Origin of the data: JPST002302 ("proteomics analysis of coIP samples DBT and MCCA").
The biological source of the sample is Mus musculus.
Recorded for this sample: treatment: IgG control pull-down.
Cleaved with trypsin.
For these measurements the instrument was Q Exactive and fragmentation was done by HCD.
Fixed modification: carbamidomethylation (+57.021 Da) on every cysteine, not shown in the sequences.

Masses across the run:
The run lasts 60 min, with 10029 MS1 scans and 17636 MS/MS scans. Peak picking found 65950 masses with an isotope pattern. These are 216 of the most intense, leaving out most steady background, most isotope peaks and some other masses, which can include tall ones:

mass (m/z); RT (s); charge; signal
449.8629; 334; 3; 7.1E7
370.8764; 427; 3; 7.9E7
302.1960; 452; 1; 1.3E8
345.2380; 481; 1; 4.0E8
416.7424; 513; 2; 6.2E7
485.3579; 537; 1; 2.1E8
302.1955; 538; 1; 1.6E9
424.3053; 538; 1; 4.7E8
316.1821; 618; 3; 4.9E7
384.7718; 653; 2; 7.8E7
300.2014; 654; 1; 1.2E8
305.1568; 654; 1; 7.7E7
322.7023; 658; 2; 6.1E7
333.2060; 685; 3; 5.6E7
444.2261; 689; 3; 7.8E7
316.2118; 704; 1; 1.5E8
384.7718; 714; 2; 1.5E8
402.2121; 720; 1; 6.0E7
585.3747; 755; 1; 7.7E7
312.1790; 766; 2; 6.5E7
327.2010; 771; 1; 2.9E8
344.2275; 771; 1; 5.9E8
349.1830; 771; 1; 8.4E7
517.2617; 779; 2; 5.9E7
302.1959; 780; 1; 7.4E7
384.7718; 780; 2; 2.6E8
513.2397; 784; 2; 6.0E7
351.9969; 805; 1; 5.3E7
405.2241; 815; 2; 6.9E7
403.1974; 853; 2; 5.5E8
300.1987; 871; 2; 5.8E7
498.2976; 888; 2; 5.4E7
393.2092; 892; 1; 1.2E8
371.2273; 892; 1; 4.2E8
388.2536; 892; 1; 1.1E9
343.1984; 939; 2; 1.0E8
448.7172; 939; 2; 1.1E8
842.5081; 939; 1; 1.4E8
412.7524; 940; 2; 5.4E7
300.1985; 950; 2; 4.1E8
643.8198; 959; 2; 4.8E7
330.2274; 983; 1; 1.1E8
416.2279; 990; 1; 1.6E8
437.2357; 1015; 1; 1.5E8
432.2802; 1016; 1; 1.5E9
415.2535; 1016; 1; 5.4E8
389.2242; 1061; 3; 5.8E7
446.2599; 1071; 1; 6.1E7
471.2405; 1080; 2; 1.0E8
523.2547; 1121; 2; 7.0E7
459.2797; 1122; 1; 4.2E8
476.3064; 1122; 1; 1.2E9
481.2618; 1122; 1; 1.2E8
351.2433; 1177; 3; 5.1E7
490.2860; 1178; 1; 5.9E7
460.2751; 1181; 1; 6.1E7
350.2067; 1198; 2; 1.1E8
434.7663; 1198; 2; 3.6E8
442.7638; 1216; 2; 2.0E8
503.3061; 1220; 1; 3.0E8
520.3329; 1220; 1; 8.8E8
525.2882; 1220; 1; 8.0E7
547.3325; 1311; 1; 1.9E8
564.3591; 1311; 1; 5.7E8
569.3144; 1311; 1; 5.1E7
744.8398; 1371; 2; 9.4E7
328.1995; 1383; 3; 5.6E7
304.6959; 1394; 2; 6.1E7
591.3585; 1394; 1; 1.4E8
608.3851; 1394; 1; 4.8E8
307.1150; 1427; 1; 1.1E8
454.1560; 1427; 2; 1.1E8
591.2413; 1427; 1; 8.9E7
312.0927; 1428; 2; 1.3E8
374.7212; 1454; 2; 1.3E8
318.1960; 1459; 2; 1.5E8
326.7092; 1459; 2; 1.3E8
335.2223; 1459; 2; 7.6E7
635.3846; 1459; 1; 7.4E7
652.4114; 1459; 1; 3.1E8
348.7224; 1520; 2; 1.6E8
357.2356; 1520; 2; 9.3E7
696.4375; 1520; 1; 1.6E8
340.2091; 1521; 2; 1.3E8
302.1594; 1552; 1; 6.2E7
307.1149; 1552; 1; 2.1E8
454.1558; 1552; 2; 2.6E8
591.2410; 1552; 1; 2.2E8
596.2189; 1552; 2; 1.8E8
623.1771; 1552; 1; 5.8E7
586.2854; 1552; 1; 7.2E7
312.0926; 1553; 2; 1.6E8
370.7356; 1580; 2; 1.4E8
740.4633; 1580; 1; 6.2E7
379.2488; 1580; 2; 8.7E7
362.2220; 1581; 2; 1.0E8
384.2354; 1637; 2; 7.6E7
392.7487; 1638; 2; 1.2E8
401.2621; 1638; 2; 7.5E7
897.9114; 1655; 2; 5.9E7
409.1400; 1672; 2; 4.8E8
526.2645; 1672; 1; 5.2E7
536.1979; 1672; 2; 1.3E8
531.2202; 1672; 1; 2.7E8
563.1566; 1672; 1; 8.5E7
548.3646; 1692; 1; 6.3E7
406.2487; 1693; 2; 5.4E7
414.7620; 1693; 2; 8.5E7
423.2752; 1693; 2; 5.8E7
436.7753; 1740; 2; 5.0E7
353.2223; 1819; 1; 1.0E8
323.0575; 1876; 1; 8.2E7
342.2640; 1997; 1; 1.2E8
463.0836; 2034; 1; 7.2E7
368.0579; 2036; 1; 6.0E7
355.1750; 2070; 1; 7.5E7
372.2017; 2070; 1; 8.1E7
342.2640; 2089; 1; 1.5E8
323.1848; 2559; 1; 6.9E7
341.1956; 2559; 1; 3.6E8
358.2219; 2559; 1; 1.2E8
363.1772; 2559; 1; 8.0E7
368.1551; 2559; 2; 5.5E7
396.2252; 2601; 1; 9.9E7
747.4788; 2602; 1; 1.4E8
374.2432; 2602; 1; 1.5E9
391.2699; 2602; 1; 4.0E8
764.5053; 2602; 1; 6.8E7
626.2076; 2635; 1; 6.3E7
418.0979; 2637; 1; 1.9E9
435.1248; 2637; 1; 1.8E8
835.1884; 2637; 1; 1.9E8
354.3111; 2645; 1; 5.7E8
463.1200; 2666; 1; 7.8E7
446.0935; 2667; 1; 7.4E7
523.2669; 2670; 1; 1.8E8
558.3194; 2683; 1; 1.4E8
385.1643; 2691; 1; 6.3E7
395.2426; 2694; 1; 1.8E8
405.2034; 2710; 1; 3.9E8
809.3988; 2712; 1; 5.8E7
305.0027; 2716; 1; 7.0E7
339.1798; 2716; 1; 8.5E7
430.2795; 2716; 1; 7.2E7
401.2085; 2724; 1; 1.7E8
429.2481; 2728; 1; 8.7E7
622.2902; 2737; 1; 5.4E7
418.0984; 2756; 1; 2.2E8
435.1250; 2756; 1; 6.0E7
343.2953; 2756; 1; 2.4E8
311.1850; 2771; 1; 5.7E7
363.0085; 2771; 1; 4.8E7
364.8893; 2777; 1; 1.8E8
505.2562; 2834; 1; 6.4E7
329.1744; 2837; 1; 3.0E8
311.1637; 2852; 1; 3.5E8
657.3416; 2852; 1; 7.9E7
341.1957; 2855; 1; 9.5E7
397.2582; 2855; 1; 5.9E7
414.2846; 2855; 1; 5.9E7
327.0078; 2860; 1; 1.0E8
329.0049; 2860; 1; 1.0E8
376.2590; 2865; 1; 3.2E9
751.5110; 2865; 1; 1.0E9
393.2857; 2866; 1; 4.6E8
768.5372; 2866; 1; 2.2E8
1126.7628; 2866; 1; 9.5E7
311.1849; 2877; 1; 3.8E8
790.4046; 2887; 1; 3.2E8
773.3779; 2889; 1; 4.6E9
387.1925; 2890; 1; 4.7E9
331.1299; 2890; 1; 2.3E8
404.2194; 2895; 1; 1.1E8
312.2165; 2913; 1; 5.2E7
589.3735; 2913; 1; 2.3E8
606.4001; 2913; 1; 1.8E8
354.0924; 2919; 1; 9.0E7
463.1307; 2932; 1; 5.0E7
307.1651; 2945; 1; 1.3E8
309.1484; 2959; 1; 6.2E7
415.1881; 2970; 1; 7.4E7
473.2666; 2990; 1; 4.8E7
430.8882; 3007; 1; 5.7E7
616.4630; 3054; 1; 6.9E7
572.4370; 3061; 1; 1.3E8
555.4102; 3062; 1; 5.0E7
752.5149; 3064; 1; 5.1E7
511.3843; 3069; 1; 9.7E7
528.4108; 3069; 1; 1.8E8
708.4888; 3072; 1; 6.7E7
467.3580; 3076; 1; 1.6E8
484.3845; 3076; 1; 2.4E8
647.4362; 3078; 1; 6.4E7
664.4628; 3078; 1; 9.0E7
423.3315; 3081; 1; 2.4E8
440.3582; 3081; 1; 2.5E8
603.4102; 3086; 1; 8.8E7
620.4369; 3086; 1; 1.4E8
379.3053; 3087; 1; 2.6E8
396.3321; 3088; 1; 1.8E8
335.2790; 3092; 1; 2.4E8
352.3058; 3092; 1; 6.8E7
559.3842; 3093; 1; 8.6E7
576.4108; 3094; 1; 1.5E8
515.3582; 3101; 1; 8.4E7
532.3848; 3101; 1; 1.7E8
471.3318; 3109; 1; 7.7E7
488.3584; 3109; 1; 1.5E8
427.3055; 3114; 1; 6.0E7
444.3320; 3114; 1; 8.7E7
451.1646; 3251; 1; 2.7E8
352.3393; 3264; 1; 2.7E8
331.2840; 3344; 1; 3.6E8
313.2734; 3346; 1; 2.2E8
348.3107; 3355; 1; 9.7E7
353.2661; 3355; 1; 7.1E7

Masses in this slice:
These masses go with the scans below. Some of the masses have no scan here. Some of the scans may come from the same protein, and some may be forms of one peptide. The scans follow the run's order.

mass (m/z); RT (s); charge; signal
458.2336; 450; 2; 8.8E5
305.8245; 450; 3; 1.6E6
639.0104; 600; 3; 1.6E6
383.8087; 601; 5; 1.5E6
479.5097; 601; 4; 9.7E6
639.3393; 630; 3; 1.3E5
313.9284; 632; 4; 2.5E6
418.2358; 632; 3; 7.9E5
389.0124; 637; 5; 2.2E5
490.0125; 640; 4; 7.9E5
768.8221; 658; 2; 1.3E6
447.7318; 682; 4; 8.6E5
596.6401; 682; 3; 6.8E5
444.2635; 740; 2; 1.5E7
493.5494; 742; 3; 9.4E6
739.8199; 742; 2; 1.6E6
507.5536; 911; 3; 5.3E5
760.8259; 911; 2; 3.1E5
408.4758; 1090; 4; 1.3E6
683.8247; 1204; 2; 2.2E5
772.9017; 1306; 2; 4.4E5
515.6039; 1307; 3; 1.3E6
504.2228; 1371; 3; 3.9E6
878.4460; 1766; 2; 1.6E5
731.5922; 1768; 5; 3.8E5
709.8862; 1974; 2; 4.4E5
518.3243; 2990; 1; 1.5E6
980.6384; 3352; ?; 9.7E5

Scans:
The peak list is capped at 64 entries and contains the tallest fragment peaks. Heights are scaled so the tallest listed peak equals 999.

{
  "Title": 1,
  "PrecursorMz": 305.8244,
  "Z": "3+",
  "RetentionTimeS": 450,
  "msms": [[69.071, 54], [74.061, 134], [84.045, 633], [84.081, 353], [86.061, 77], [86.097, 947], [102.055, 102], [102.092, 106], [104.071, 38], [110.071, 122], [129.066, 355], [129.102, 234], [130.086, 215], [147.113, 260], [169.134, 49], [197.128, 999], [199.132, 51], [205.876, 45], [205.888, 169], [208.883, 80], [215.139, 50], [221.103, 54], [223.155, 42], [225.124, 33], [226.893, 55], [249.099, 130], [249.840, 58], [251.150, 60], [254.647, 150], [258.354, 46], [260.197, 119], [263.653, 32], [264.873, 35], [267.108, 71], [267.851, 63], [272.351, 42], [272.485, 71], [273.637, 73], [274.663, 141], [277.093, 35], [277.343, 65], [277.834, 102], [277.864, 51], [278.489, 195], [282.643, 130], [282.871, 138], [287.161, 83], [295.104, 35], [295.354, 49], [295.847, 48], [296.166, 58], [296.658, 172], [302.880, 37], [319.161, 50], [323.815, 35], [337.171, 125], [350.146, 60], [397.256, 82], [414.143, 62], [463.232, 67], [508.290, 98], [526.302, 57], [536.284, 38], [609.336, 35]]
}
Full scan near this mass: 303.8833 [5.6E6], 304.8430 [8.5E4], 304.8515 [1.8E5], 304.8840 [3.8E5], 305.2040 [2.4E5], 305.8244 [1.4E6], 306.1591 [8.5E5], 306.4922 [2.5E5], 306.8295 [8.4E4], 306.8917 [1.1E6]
Fragment annotation:
y1 +K 147.113
y1 2+ 74.061
y2 +I 260.197
y3 +H 397.256
y3 2+ 199.132
y4 +E 526.302
y4 2+ 263.653
y5 2+ +M(ox) 337.171
y1-H2O 129.102
y1-NH3 130.086
y4-H2O 508.290
y4-H2O 2+ 254.647
y5-CH4SO 609.336
b2-H2O 225.124
a1 102.055
a2 215.139
internal-M(ox)EH 414.143
immonium E-H2O 84.045
immonium K-NH3 84.081
immonium L/I 86.097
immonium H 110.071
Best match: EIM(ox)EHIK [98%]
Protein: Small ribosomal subunit protein mS25 (Mrps25, Q9D125) (or a close relative)

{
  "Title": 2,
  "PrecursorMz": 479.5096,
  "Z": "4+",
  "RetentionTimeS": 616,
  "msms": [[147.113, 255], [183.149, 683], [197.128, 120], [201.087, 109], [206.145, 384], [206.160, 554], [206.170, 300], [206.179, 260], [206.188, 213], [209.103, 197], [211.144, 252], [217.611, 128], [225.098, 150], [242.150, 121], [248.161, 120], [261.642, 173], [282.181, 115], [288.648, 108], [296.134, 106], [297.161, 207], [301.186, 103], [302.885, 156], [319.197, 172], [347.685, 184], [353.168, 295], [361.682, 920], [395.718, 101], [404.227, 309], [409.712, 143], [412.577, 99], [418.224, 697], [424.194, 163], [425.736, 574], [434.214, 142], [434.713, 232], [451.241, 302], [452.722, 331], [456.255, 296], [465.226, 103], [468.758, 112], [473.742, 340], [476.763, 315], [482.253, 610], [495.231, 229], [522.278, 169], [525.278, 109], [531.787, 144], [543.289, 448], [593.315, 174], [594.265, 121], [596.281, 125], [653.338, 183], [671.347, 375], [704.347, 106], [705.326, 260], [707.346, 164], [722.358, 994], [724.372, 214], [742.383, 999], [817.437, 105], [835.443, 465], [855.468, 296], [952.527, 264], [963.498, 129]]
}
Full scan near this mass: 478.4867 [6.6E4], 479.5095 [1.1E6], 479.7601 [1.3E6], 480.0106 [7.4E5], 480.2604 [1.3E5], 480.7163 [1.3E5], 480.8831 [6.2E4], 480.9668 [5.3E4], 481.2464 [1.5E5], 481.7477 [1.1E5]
Fragment annotation:
y1 +K 147.113
y2 +T 248.161
y3 +A 319.197
y4 +H 456.255
y5 +S 543.289
y6 +Q 671.347
y7 +A 742.383
y8 +L 855.468
y9 +P 952.527
y9 2+ 476.763
b4 451.241
b5 +A 522.278
b5 2+ 261.642
b6 +A 593.315
b6 2+ 297.161
b7 +E 722.358
b7 2+ 361.682
b8 +I 835.443
b8 2+ 418.224
b9 +Q 963.498
b9 2+ 482.253
y3-H2O 301.186
y5-H2O 525.278
y6-H2O 653.338
y7-H2O 724.372
y10-H2O 2+ 531.787
b4-NH3 434.214
b4-NH3 2+ 217.611
b6-NH3 2+ 288.648
b7-H2O 704.347
b7-NH3 705.326
b7-NH3 2+ 353.168
b8-H2O 817.437
b8-NH3 2+ 409.712
b9-NH3 2+ 473.742
internal-PL-CO 183.149
internal-AE 201.087
internal-HA 209.103
internal-PL 211.144
internal-SH 225.098
internal-IQ 242.150
internal-PLA 282.181
internal-SHA 296.134
internal-AQSH 424.194
Best match: KGQHAAEIQPLAQSHATK [99%]
Protein: Myoglobin (Mb, P04247)

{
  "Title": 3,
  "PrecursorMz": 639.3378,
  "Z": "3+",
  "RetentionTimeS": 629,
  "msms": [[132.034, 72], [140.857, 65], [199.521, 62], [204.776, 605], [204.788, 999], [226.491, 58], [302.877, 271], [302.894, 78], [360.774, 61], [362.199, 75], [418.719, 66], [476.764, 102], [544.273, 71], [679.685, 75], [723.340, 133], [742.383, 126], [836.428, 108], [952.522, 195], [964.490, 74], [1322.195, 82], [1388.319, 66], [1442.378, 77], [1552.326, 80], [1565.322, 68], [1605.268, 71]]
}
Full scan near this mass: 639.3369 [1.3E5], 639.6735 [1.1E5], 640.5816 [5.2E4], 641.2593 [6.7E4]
Against scan 2, the neutral mass is about 0.98 Da heavier. Shared peaks include that scan's y7, y9 and y9 2+. Shifted by that mass, divided by the ion's charge: scan 2's b7 to 723.340, b8 to 836.428, b8 2+ to 418.719, b9 to 964.490.
Fragment annotation:
y7 742.383
y9 +PL 952.522
y9 2+ 476.764
b7 723.340
b8 +I 836.428
b8 2+ 418.719
b9 +Q 964.490
Best match: KGQ(deam)HAAEIQPLAQSHATK [50%]
Protein: Myoglobin (Mb, P04247), if the peptide is right

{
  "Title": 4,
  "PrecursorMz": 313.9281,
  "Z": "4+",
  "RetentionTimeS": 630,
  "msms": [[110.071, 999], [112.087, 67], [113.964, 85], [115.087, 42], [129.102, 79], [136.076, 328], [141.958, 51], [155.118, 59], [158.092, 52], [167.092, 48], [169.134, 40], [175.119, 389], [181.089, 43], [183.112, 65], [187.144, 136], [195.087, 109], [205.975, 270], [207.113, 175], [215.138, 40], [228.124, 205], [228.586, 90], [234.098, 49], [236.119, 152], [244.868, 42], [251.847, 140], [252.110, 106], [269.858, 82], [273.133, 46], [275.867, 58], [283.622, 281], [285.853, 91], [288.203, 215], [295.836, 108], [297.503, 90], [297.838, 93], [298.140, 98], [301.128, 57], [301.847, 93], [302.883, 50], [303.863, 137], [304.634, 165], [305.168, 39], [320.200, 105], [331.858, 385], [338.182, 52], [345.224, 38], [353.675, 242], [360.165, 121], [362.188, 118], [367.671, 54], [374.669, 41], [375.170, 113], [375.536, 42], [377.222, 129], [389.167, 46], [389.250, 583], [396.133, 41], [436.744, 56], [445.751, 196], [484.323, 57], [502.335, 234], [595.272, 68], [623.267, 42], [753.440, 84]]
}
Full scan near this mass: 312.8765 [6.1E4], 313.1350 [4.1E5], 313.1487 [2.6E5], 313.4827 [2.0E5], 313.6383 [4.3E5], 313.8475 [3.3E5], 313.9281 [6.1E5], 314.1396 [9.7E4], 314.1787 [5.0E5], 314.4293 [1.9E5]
Fragment annotation:
y1 +R 175.119
y2 +I 288.203
y3 +T 389.250
y4 +L 502.335
y5 2+ +H 320.200
y7 +GG 753.440
y7 2+ 377.222
y8 2+ +H 445.751
y8 3+ 297.503
y10 3+ +AY 375.536
y1-NH3 158.092
y4-H2O 484.323
y8-H2O 2+ 436.744
b2-NH3 183.112
b7-NH3 2+ 367.671
internal-HG-CO 167.092
internal-LT-CO 187.144
internal-HG 195.087
internal-LT 215.138
internal-HGG 252.110
internal-YH-CO 273.133
internal-YH 301.128
internal-HGGH 389.167
immonium H 110.071
immonium R-NH3 112.087
immonium Y 136.076
y8 3+ 13C 297.838
Best match: KAYHGGHLTIR [99%]
Protein: Small ribosomal subunit protein bS16m (Mrps16, Q9CPX7)

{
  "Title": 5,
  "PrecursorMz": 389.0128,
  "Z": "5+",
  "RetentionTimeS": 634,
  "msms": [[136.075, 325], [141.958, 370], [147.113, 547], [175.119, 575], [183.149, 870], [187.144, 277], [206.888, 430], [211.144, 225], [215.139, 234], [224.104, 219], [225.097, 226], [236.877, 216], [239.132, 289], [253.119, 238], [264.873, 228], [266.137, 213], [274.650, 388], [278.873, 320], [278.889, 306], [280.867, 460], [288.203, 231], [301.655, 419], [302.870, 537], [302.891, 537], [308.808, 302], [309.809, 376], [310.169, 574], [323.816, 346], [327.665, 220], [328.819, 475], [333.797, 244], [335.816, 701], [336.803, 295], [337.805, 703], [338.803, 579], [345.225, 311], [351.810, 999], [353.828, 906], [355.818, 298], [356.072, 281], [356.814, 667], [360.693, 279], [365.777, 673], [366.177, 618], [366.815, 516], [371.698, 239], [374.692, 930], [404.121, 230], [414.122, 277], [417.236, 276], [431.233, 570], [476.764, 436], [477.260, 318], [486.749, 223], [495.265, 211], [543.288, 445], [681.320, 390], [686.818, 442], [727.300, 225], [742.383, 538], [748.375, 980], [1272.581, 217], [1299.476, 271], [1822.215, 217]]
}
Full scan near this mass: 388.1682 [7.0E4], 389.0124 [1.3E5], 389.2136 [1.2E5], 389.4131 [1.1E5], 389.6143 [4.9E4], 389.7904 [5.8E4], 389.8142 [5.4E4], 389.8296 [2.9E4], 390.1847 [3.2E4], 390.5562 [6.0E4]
Relative to scan 2, this peptide measures about 26.02 Da heavier. The peaks in common include that scan's y1, y5, y7 and y9 2+. Moved by the same mass, divided by the ion's charge: that scan's b4 to 477.260, b5 2+ to 274.650, b6 2+ to 310.169, b7 to 748.375, b7 2+ to 374.692.
Fragment annotation:
y1 +K 147.113
y5 543.288
y7 +AQ 742.383
y7 2+ 371.698
y9 2+ +PL 476.764
b4 477.260
b4 2+ 239.132
b5 2+ +A 274.650
b6 2+ +A 310.169
b7 +E 748.375
b7 2+ 374.692
b8 2+ +I 431.233
b9 2+ +Q 495.265
y6-NH3 2+ 327.665
b5-NH3 2+ 266.137
b6-NH3 2+ 301.655
b7-NH3 2+ 366.177
b9-NH3 2+ 486.749
Best match: (+26)-KGQHAAEIQPLAQSHATK [65%]
Protein: Myoglobin (Mb, P04247), if the peptide is right

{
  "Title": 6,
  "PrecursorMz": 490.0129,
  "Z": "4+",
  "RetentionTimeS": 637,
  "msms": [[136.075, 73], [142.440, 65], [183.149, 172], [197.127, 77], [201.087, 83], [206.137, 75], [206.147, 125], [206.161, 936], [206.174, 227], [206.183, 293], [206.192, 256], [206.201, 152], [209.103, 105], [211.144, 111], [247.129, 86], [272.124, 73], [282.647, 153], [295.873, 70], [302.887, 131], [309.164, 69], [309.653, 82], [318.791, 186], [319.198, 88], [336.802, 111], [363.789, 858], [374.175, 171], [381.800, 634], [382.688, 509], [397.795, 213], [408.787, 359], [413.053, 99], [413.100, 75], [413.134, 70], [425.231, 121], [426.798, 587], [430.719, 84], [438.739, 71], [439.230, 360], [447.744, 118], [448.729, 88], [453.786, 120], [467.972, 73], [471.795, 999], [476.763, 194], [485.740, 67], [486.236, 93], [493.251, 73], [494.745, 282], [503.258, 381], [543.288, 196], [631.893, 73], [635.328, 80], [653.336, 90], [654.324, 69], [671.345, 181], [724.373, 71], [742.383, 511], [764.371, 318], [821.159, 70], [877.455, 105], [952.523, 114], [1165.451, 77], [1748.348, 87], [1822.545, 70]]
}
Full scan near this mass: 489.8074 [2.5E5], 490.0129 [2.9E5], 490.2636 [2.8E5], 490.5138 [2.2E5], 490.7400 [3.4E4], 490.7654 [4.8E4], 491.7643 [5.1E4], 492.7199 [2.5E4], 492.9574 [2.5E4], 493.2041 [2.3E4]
Against scan 2, the neutral mass is about 42.01 Da heavier. Shared peaks include that scan's y3, y5, y6, y7, y9 and y9 2+. Shifted by that mass, divided by the ion's charge: scan 2's b4 to 493.251, b5 2+ to 282.647, b6 to 635.328, b7 to 764.371, b7 2+ to 382.688.
Fragment annotation:
y3 +ATK 319.198
y5 +SH 543.288
y6 +Q 671.345
y7 +A 742.383
y9 +PL 952.523
y9 2+ 476.763
b4 493.251
b4 2+ 247.129
b5 2+ +A 282.647
b6 +A 635.328
b7 +E 764.371
b7 2+ 382.688
b8 +I 877.455
b8 2+ 439.230
b9 2+ +Q 503.258
y6-H2O 653.336
y6-NH3 654.324
y7-H2O 724.373
b6-H2O 2+ 309.164
b6-NH3 2+ 309.653
b7-NH3 2+ 374.175
b8-NH3 2+ 430.719
b9-NH3 2+ 494.745
internal-AAE 272.124
Best match: K(ac)GQHAAEIQPLAQSHATK [75%]; else (ac)-KGQHAAEIQPLAQSHATK [25%]
Protein: Myoglobin (Mb, P04247)

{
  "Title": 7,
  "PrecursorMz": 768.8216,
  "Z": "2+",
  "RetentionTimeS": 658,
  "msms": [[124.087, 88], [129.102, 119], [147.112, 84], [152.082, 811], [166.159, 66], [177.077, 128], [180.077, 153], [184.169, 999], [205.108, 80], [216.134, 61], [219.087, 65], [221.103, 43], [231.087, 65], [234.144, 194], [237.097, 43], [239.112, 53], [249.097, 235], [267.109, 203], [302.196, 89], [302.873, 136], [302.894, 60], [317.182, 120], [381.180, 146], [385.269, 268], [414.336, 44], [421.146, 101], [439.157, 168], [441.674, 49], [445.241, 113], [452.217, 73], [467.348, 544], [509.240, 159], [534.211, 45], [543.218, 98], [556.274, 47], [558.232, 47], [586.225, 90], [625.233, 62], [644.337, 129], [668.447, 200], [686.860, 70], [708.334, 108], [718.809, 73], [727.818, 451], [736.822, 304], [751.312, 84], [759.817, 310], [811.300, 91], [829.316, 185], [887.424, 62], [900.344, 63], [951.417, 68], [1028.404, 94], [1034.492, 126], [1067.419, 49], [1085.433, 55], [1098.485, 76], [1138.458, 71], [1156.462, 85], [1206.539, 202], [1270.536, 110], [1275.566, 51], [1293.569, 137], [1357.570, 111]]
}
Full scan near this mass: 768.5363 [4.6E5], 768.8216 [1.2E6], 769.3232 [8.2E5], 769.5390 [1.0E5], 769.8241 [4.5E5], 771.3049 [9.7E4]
Fragment annotation:
y1 +K 147.112
y2 +S 234.144
y3 +M(ox) 381.180
y4 +A 452.217
y5 +G 509.240
y7 +AQ 708.334
y10 +GAD 951.417
y11 +F 1098.485
y13 +GD 1270.536
y14 +S 1357.570
b1 +(ac)-H 180.077
b2 +S 267.109
b4 +GD 439.157
b5 +F 586.225
b8 +GAD 829.316
b9 +A 900.344
b10 +Q 1028.404
b11 +G 1085.433
b11 2+ 543.218
b12 +A 1156.462
y1-H2O 129.102
y2-H2O 216.134
y3-CH4SO 317.182
y5-CH4SO 445.241
y7-CH4SO 644.337
y10-CH4SO 887.424
y11-CH4SO 1034.492
y13-CH4SO 1206.539
y14-CH4SO 1293.569
b2-H2O 249.097
b4-H2O 421.146
b6-H2O 625.233
b8-H2O 811.300
b9-H2O 2+ 441.674
b11-H2O 1067.419
b11-H2O 2+ 534.211
b12-H2O 1138.458
a1 152.082
a2 239.112
a5 558.232
precursor-CH4SO 2+ 736.822
precursor-H2O 2+ 759.817
Best match: (ac)-HSGDFGADAQGAM(ox)SK [80%]
Protein: Myoglobin (Mb, P04247), if the peptide is right

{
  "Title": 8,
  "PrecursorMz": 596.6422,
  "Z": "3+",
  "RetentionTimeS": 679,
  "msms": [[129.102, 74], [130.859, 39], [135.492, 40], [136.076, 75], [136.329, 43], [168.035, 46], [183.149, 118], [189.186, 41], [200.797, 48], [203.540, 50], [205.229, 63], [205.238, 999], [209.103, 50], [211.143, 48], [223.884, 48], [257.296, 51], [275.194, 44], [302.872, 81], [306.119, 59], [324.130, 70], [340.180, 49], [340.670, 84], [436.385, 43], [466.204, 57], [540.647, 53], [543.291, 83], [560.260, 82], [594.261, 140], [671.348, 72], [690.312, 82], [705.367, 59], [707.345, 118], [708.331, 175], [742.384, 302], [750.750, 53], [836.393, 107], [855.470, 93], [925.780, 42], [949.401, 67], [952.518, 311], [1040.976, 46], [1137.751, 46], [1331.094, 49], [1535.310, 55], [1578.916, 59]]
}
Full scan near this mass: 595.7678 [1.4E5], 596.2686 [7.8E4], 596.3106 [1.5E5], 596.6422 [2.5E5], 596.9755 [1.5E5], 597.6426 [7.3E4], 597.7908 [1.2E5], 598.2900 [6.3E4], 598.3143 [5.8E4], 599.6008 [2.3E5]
Relative to scan 2, the neutral mass is about 127.10 Da lighter. Recurring here: scan 2's y5, y6, y7, y8 and y9. Moved by the same mass: scan 2's b4 to 324.130 (b3 here), b6 to 466.204 (b5 here), b8 to 708.331 (b7 here), b9 to 836.393 (b8 here).
Fragment annotation:
y5 543.291
y6 +Q 671.348
y7 +A 742.384
y8 +L 855.470
y9 +P 952.518
b3 +GQ(deam)H 324.130
b5 +AA 466.204
b7 +EI 708.331
b8 +Q 836.393
y1-H2O 129.102
b3-H2O 306.119
Best match: GQ(deam)HAAEIQPLAQSHATK [95%]
Protein: Myoglobin (Mb, P04247)

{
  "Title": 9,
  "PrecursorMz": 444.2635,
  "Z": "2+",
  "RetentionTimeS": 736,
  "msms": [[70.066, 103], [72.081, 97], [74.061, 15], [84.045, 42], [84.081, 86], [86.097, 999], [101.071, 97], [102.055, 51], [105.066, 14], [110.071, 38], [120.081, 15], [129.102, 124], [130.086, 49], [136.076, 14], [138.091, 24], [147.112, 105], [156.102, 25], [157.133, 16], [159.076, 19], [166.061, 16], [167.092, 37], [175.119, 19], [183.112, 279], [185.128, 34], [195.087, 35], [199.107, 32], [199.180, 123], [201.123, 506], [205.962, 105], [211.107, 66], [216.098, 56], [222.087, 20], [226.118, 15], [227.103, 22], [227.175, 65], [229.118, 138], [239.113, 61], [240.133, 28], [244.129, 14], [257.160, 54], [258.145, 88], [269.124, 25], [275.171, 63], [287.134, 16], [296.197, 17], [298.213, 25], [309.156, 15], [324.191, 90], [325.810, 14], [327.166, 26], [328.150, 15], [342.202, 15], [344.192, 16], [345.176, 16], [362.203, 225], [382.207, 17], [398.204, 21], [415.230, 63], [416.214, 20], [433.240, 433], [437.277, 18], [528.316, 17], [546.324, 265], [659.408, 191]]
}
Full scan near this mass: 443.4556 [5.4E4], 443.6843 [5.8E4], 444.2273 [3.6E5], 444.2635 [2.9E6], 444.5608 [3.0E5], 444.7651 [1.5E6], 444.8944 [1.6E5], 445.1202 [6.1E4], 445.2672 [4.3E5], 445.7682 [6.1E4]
Fragment annotation:
y1 +K 147.112
y2 +Q 275.171
y3 +S 362.203
y4 +A 433.240
y5 +L 546.324
y6 +L 659.408
b2 +EV 229.118
b3 +L 342.202
y1-H2O 129.102
y1-NH3 130.086
y2-H2O 257.160
y2-NH3 258.145
y3-H2O 344.192
y3-NH3 345.176
y4-H2O 415.230
y4-NH3 416.214
y5-H2O 528.316
b2-H2O 211.107
b3-H2O 324.191
b4-H2O 437.277
a1 102.055
a2 201.123
internal-LA-CO 157.133
internal-AS 159.076
internal-LA 185.128
internal-LL-CO 199.180
internal-SQ 216.098
internal-LL 227.175
internal-ASQ-H2O 269.124
internal-ASQ 287.134
internal-LLA 298.213
immonium V 72.081
immonium E-H2O 84.045
immonium K-NH3 84.081
immonium L/I 86.097
immonium Q 101.071
Best match: EVLLASQK [99%]
Protein: Small ribosomal subunit protein bS16m (Mrps16, Q9CPX7)

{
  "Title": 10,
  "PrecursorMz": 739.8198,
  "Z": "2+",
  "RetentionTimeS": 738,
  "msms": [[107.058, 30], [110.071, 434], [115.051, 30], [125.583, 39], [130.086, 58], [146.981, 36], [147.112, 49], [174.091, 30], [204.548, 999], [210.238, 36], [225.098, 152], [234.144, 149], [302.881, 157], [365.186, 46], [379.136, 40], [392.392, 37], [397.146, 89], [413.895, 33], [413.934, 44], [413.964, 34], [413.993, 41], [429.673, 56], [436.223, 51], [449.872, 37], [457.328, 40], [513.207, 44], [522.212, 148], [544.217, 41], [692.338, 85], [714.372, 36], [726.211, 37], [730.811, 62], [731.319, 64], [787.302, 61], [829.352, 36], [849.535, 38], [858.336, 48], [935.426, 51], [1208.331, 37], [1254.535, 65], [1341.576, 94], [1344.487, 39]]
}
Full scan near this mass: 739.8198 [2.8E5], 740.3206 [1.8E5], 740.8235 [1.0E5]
Fragment annotation:
y1 +K 147.112
y2 +S 234.144
y3 +M 365.186
y4 +A 436.223
y7 +AQG 692.338
y10 +GAD 935.426
y13 +GDF 1254.535
y14 +S 1341.576
b2 +HS 225.098
b4 +GD 397.146
b5 +F 544.217
b8 +GAD 787.302
b9 +A 858.336
b9 2+ 429.673
b11 2+ +QG 522.212
y1-NH3 130.086
b4-H2O 379.136
b11-H2O 2+ 513.207
precursor-H2O 2+ 730.811
immonium H 110.071
precursor-H2O 2+ 13C 731.319
Best match: HSGDFGADAQGAMSK [99%]
Protein: Myoglobin (Mb, P04247)

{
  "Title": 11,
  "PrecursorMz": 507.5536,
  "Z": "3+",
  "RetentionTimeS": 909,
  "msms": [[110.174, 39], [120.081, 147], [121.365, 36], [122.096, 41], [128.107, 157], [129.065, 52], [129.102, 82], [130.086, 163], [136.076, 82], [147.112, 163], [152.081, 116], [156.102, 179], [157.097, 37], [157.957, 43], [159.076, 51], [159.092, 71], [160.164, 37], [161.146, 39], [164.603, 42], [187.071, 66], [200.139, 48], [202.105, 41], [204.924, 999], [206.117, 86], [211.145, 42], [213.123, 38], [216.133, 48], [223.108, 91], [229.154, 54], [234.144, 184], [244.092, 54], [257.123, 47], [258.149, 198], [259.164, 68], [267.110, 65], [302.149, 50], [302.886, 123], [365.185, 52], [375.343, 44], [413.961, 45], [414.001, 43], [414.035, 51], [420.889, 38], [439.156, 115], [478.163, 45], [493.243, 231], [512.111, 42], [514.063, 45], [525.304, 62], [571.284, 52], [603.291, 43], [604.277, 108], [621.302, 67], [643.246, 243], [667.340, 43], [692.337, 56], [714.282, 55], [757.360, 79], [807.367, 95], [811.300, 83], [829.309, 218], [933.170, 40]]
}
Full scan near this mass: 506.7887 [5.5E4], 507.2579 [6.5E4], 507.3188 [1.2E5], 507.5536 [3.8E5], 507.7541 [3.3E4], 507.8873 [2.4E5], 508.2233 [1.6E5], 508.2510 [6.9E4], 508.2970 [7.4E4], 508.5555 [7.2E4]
Against scan 10, this peptide measures about 42.01 Da heavier. Shared peaks include scan 10's y1, y2, y3 and y7. Moved by the same mass: that scan's b2 to 267.110, b4 to 439.156, b8 to 829.309.
Fragment annotation:
y1 +K 147.112
y2 +S 234.144
y3 +M 365.185
y5 +GA 493.243
y6 +Q 621.302
y7 +A 692.337
y8 +D 807.367
b2 +(ac)-HS 267.110
b4 +GD 439.156
b6 +FG 643.246
b7 +A 714.282
b8 +D 829.309
y1-H2O 129.102
y1-NH3 130.086
y2-H2O 216.133
y6-H2O 603.291
y6-NH3 604.277
y6-H2O 2+ 302.149
b8-H2O 811.300
a1 152.081
internal-GAD 244.092
internal-AQG 257.123
immonium F 120.081
Best match: (ac)-HSGDFGADAQGAMSK [85%]
Protein: Myoglobin (Mb, P04247)

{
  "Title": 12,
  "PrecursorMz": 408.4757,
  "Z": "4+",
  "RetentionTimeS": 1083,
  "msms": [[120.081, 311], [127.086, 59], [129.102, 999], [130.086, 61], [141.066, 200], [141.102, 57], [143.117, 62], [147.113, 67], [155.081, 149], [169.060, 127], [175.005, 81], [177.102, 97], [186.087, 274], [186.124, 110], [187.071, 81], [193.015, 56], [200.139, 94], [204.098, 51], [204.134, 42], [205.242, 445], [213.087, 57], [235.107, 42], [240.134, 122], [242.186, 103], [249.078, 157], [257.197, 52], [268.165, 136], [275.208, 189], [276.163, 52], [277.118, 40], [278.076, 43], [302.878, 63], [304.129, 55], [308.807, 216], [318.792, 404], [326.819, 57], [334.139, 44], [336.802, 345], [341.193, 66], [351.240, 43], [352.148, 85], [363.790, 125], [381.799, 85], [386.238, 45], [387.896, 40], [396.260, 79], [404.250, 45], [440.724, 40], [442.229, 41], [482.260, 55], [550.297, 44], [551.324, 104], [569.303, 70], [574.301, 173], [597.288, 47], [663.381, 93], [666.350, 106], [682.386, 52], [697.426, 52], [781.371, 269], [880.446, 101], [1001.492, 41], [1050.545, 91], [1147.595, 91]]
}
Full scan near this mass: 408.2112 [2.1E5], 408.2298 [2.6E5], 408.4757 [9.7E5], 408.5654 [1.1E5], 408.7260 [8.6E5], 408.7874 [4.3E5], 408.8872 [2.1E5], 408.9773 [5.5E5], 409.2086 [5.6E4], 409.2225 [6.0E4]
Fragment annotation:
y1 +K 147.113
y2 +K 275.208
y3 +E 404.250
y4 2+ +F 276.163
y5 +D 666.350
y6 +D 781.371
y7 +V 880.446
y7 2+ 440.724
y9 +GL 1050.545
y10 +P 1147.595
y10 2+ 574.301
b2 +AN 186.087
y1-H2O 129.102
y1-NH3 130.086
y2-H2O 257.197
y3-H2O 386.238
b2-NH3 169.060
internal-PGL 268.165
internal-VAKP 396.260
internal-PGLVD 482.260
internal-PGLVDD 597.288
immonium F 120.081
Best match: ANVAKPGLVDDFEKK [99%]
Protein: ATP synthase peripheral stalk subunit d, mitochondrial (Atp5pd, Q9DCX2)

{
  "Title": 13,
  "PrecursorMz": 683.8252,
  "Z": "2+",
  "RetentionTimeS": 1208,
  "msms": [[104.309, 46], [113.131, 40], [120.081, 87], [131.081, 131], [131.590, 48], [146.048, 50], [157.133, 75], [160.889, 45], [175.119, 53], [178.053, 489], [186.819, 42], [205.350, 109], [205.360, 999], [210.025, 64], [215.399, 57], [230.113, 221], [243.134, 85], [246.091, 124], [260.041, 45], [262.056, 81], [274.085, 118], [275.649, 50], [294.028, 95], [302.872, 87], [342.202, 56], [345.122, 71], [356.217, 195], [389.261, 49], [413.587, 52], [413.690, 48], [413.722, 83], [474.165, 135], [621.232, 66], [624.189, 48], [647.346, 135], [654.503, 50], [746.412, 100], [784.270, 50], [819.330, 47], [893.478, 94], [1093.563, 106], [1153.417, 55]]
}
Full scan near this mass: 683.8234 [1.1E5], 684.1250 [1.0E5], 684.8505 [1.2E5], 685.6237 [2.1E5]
Fragment annotation:
y1 +R 175.119
y6 647.346
y7 +V 746.412
y8 +F 893.478
y10 +AE 1093.563
b2 +(+26)-SC 274.085
b3 +A 345.122
b4 +E 474.165
b5 +F 621.232
a2 246.091
immonium F 120.081
Best match: (+26)-SCAEFVSGSQLR [90%]
Protein: ATP synthase peripheral stalk subunit d, mitochondrial (Atp5pd, Q9DCX2)

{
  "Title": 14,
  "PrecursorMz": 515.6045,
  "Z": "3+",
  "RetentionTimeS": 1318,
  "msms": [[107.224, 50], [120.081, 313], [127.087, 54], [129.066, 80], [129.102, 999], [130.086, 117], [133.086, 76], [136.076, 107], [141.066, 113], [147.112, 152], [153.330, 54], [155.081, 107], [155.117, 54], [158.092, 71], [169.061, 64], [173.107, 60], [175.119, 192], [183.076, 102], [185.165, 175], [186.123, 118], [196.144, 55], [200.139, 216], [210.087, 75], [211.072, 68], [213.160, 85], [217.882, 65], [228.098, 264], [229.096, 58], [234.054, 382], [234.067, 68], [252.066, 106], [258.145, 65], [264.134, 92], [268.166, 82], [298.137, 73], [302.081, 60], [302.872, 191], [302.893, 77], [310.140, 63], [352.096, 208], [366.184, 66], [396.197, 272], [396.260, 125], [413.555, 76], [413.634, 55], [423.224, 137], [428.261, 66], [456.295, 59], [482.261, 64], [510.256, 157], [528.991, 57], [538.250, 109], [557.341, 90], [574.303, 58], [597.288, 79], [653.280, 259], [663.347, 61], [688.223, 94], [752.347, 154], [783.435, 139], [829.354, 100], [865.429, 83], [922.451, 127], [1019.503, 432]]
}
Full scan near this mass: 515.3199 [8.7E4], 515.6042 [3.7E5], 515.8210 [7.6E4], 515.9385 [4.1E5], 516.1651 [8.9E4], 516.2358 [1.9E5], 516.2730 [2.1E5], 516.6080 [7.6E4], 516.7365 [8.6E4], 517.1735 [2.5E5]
Fragment annotation:
y1 +K 147.112
y3 +FE 423.224
y4 +D 538.250
y5 +D 653.280
y6 +V 752.347
y7 +L 865.429
y8 +G 922.451
y9 +P 1019.503
y9 2+ 510.256
y10 2+ +K 574.303
b2 +(ac)-AN 228.098
y1-H2O 129.102
y1-NH3 130.086
y2-H2O 258.145
b2-H2O 210.087
b2-NH3 211.072
b3-NH3 310.140
b7-NH3 663.347
internal-PGL 268.166
internal-VAKP 396.260
internal-PGLVD 482.261
internal-PGLVDD 597.288
immonium F 120.081
Best match: (ac)-ANVAKPGLVDDFEK [99%]
Protein: ATP synthase peripheral stalk subunit d, mitochondrial (Atp5pd, Q9DCX2)

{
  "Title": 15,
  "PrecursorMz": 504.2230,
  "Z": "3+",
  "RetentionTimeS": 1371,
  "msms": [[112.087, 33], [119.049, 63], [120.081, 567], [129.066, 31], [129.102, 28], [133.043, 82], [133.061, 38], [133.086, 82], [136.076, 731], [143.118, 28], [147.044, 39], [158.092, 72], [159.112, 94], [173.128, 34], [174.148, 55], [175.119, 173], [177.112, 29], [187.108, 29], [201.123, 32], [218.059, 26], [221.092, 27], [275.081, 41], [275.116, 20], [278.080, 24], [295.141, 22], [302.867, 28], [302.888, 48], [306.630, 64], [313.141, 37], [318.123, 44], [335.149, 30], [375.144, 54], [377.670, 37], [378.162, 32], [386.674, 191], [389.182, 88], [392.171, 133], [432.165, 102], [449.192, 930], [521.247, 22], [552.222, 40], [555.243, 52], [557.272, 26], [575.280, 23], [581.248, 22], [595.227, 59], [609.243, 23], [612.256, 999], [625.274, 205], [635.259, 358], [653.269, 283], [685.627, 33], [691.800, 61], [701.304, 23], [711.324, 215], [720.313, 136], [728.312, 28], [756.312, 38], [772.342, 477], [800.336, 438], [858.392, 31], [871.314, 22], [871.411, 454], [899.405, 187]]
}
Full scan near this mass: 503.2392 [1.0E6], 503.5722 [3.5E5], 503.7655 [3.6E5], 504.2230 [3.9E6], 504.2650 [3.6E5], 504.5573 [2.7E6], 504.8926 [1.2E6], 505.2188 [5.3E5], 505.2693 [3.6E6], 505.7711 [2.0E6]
Fragment annotation:
y1 +R 175.119
y6 728.312
y1-NH3 158.092
y5-H2O 653.269
immonium R-NH3 112.087
immonium Y 136.076
Best match: GGYYGAGRGSMYDR at M+1 [25%]
Protein: Heterogeneous nuclear ribonucleoprotein H3 (Hnrnph3, D3Z3N4), if the peptide is right

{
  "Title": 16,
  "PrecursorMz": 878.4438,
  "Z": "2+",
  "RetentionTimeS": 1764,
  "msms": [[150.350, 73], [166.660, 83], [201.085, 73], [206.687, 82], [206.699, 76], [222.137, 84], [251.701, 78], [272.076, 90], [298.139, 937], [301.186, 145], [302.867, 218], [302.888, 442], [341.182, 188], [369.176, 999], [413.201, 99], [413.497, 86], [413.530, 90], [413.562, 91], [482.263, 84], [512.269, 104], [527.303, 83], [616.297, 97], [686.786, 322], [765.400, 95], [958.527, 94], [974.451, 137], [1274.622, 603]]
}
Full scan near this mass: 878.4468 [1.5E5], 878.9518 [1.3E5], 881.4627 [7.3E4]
Fragment annotation:
y3 +PGK 301.186
y6 +EGE 616.297
y12 1274.622
b3 +(+26)-VGD 298.139
b4 +A 369.176
b5 +I 482.263
y4-NH3 413.201
y9-NH3 974.451
a4 341.182
internal-PSVEV 512.269
Best match: (+26)-VGDAIPSVEVFEGEPGK [40%]
Protein: Peroxiredoxin-5, mitochondrial (Prdx5, P99029), if the peptide is right

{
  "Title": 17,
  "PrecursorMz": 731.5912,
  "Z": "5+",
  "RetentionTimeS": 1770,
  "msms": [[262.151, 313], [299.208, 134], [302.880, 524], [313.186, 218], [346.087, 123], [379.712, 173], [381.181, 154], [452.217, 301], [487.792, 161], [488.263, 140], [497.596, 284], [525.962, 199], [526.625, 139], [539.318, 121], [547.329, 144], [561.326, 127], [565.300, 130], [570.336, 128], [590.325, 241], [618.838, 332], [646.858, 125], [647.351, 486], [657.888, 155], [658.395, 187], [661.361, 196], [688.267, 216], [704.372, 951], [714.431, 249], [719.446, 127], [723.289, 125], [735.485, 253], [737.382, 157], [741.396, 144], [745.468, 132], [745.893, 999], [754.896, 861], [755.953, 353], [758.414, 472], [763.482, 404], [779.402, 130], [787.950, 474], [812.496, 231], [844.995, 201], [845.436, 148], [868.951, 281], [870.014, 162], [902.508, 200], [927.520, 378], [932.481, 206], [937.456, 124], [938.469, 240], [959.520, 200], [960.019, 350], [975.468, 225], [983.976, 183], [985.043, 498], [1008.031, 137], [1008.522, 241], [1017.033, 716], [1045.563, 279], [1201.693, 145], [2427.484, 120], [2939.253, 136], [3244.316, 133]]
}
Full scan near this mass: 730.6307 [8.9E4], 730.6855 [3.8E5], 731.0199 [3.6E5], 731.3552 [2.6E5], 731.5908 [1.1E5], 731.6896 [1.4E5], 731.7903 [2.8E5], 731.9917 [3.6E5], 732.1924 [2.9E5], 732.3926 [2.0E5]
Fragment annotation:
y6 758.414
y6 2+ 379.712
y8 +SS 932.481
y11 2+ +LLY 661.361
y6-NH3 741.396
Best match: DPMNRM(ox)EIFRLNTIPLFVQLLYSSVENIQR at M+1 [20%]; else DPM(ox)NRMEIFRLNTIPLFVQLLYSSVENIQR at M+1 [15%]
Protein: Junction plakoglobin (Jup, Q02257), if the peptide is right

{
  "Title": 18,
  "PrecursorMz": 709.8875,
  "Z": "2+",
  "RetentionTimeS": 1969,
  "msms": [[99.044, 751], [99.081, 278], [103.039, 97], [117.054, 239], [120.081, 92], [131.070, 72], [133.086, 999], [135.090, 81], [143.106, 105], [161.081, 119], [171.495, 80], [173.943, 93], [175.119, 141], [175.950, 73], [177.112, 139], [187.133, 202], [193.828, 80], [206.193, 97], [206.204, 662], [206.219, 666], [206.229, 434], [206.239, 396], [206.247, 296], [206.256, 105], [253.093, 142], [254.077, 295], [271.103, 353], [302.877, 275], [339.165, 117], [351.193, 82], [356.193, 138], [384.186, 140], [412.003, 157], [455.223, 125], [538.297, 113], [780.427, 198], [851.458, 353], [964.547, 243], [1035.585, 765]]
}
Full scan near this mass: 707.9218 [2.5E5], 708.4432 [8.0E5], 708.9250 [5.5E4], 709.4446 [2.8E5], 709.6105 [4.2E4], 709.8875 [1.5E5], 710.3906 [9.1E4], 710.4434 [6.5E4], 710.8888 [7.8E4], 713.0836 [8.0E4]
Fragment annotation:
y1 +R 175.119
y4 +VTY 538.297
y6 +LE 780.427
y7 +A 851.458
y8 +L 964.547
y9 +A 1035.585
b2 +(ac)-NN 271.103
b3 +I 384.186
b4 +A 455.223
b2-H2O 253.093
b2-NH3 254.077
a3 356.193
Best match: (ac)-NNIALALEVTYR [75%]
Protein: ATP synthase peripheral stalk subunit b, mitochondrial (Atp5pb, Q9CQQ7), if the peptide is right

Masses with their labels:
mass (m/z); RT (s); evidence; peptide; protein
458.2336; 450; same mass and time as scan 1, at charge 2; EIM(ox)EHIK; Mrps25 (or a close relative)
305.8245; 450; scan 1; EIM(ox)EHIK; Mrps25 (or a close relative)
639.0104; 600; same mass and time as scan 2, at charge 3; KGQHAAEIQPLAQSHATK; Mb
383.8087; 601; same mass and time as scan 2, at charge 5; KGQHAAEIQPLAQSHATK; Mb
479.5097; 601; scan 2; KGQHAAEIQPLAQSHATK; Mb
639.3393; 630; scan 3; KGQ(deam)HAAEIQPLAQSHATK (uncertain); Mb, if the peptide is right
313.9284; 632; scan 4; KAYHGGHLTIR; Mrps16
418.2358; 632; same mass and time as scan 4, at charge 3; KAYHGGHLTIR; Mrps16
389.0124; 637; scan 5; (+26)-KGQHAAEIQPLAQSHATK (uncertain); Mb, if the peptide is right
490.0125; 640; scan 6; K(ac)GQHAAEIQPLAQSHATK (site uncertain); Mb
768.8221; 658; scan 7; (ac)-HSGDFGADAQGAM(ox)SK (uncertain); Mb, if the peptide is right
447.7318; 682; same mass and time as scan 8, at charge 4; GQ(deam)HAAEIQPLAQSHATK; Mb
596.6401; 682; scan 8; GQ(deam)HAAEIQPLAQSHATK; Mb
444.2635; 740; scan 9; EVLLASQK; Mrps16
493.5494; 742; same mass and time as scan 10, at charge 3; HSGDFGADAQGAMSK; Mb
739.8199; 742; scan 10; HSGDFGADAQGAMSK; Mb
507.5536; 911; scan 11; (ac)-HSGDFGADAQGAMSK; Mb
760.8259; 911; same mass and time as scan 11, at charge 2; (ac)-HSGDFGADAQGAMSK; Mb
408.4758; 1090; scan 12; ANVAKPGLVDDFEKK; Atp5pd
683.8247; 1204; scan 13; (+26)-SCAEFVSGSQLR; Atp5pd
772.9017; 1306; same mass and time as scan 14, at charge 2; (ac)-ANVAKPGLVDDFEK; Atp5pd
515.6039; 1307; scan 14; (ac)-ANVAKPGLVDDFEK; Atp5pd
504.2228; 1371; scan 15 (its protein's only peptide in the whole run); GGYYGAGRGSMYDR at M+1 (only a guess); Hnrnph3, if the peptide is right (rests on one peptide)
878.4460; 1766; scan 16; (+26)-VGDAIPSVEVFEGEPGK (only a guess); Prdx5, if the peptide is right
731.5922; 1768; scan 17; DPMNRM(ox)EIFRLNTIPLFVQLLYSSVENIQR at M+1 (only a guess); Jup, if the peptide is right
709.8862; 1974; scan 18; (ac)-NNIALALEVTYR (uncertain); Atp5pb, if the peptide is right
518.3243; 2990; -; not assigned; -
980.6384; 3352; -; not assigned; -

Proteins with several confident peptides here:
- Scans 2, 6, 8, 10 and 11: 3 peptides of Myoglobin (Mb, P04247). These scans cover residues 80-97 and 120-134 of its 154 residues. Scans 3, 5 and 7 may belong here too.
- Scans 4 and 9: 2 peptides of Small ribosomal subunit protein bS16m (Mrps16, Q9CPX7). These scans cover residues 10-20 and 117-124 of its 135 residues.
- Scans 12, 13 and 14: 3 peptides of ATP synthase peripheral stalk subunit d, mitochondrial (Atp5pd, Q9DCX2). These scans cover residues 59-73 and 100-111 of its 161 residues.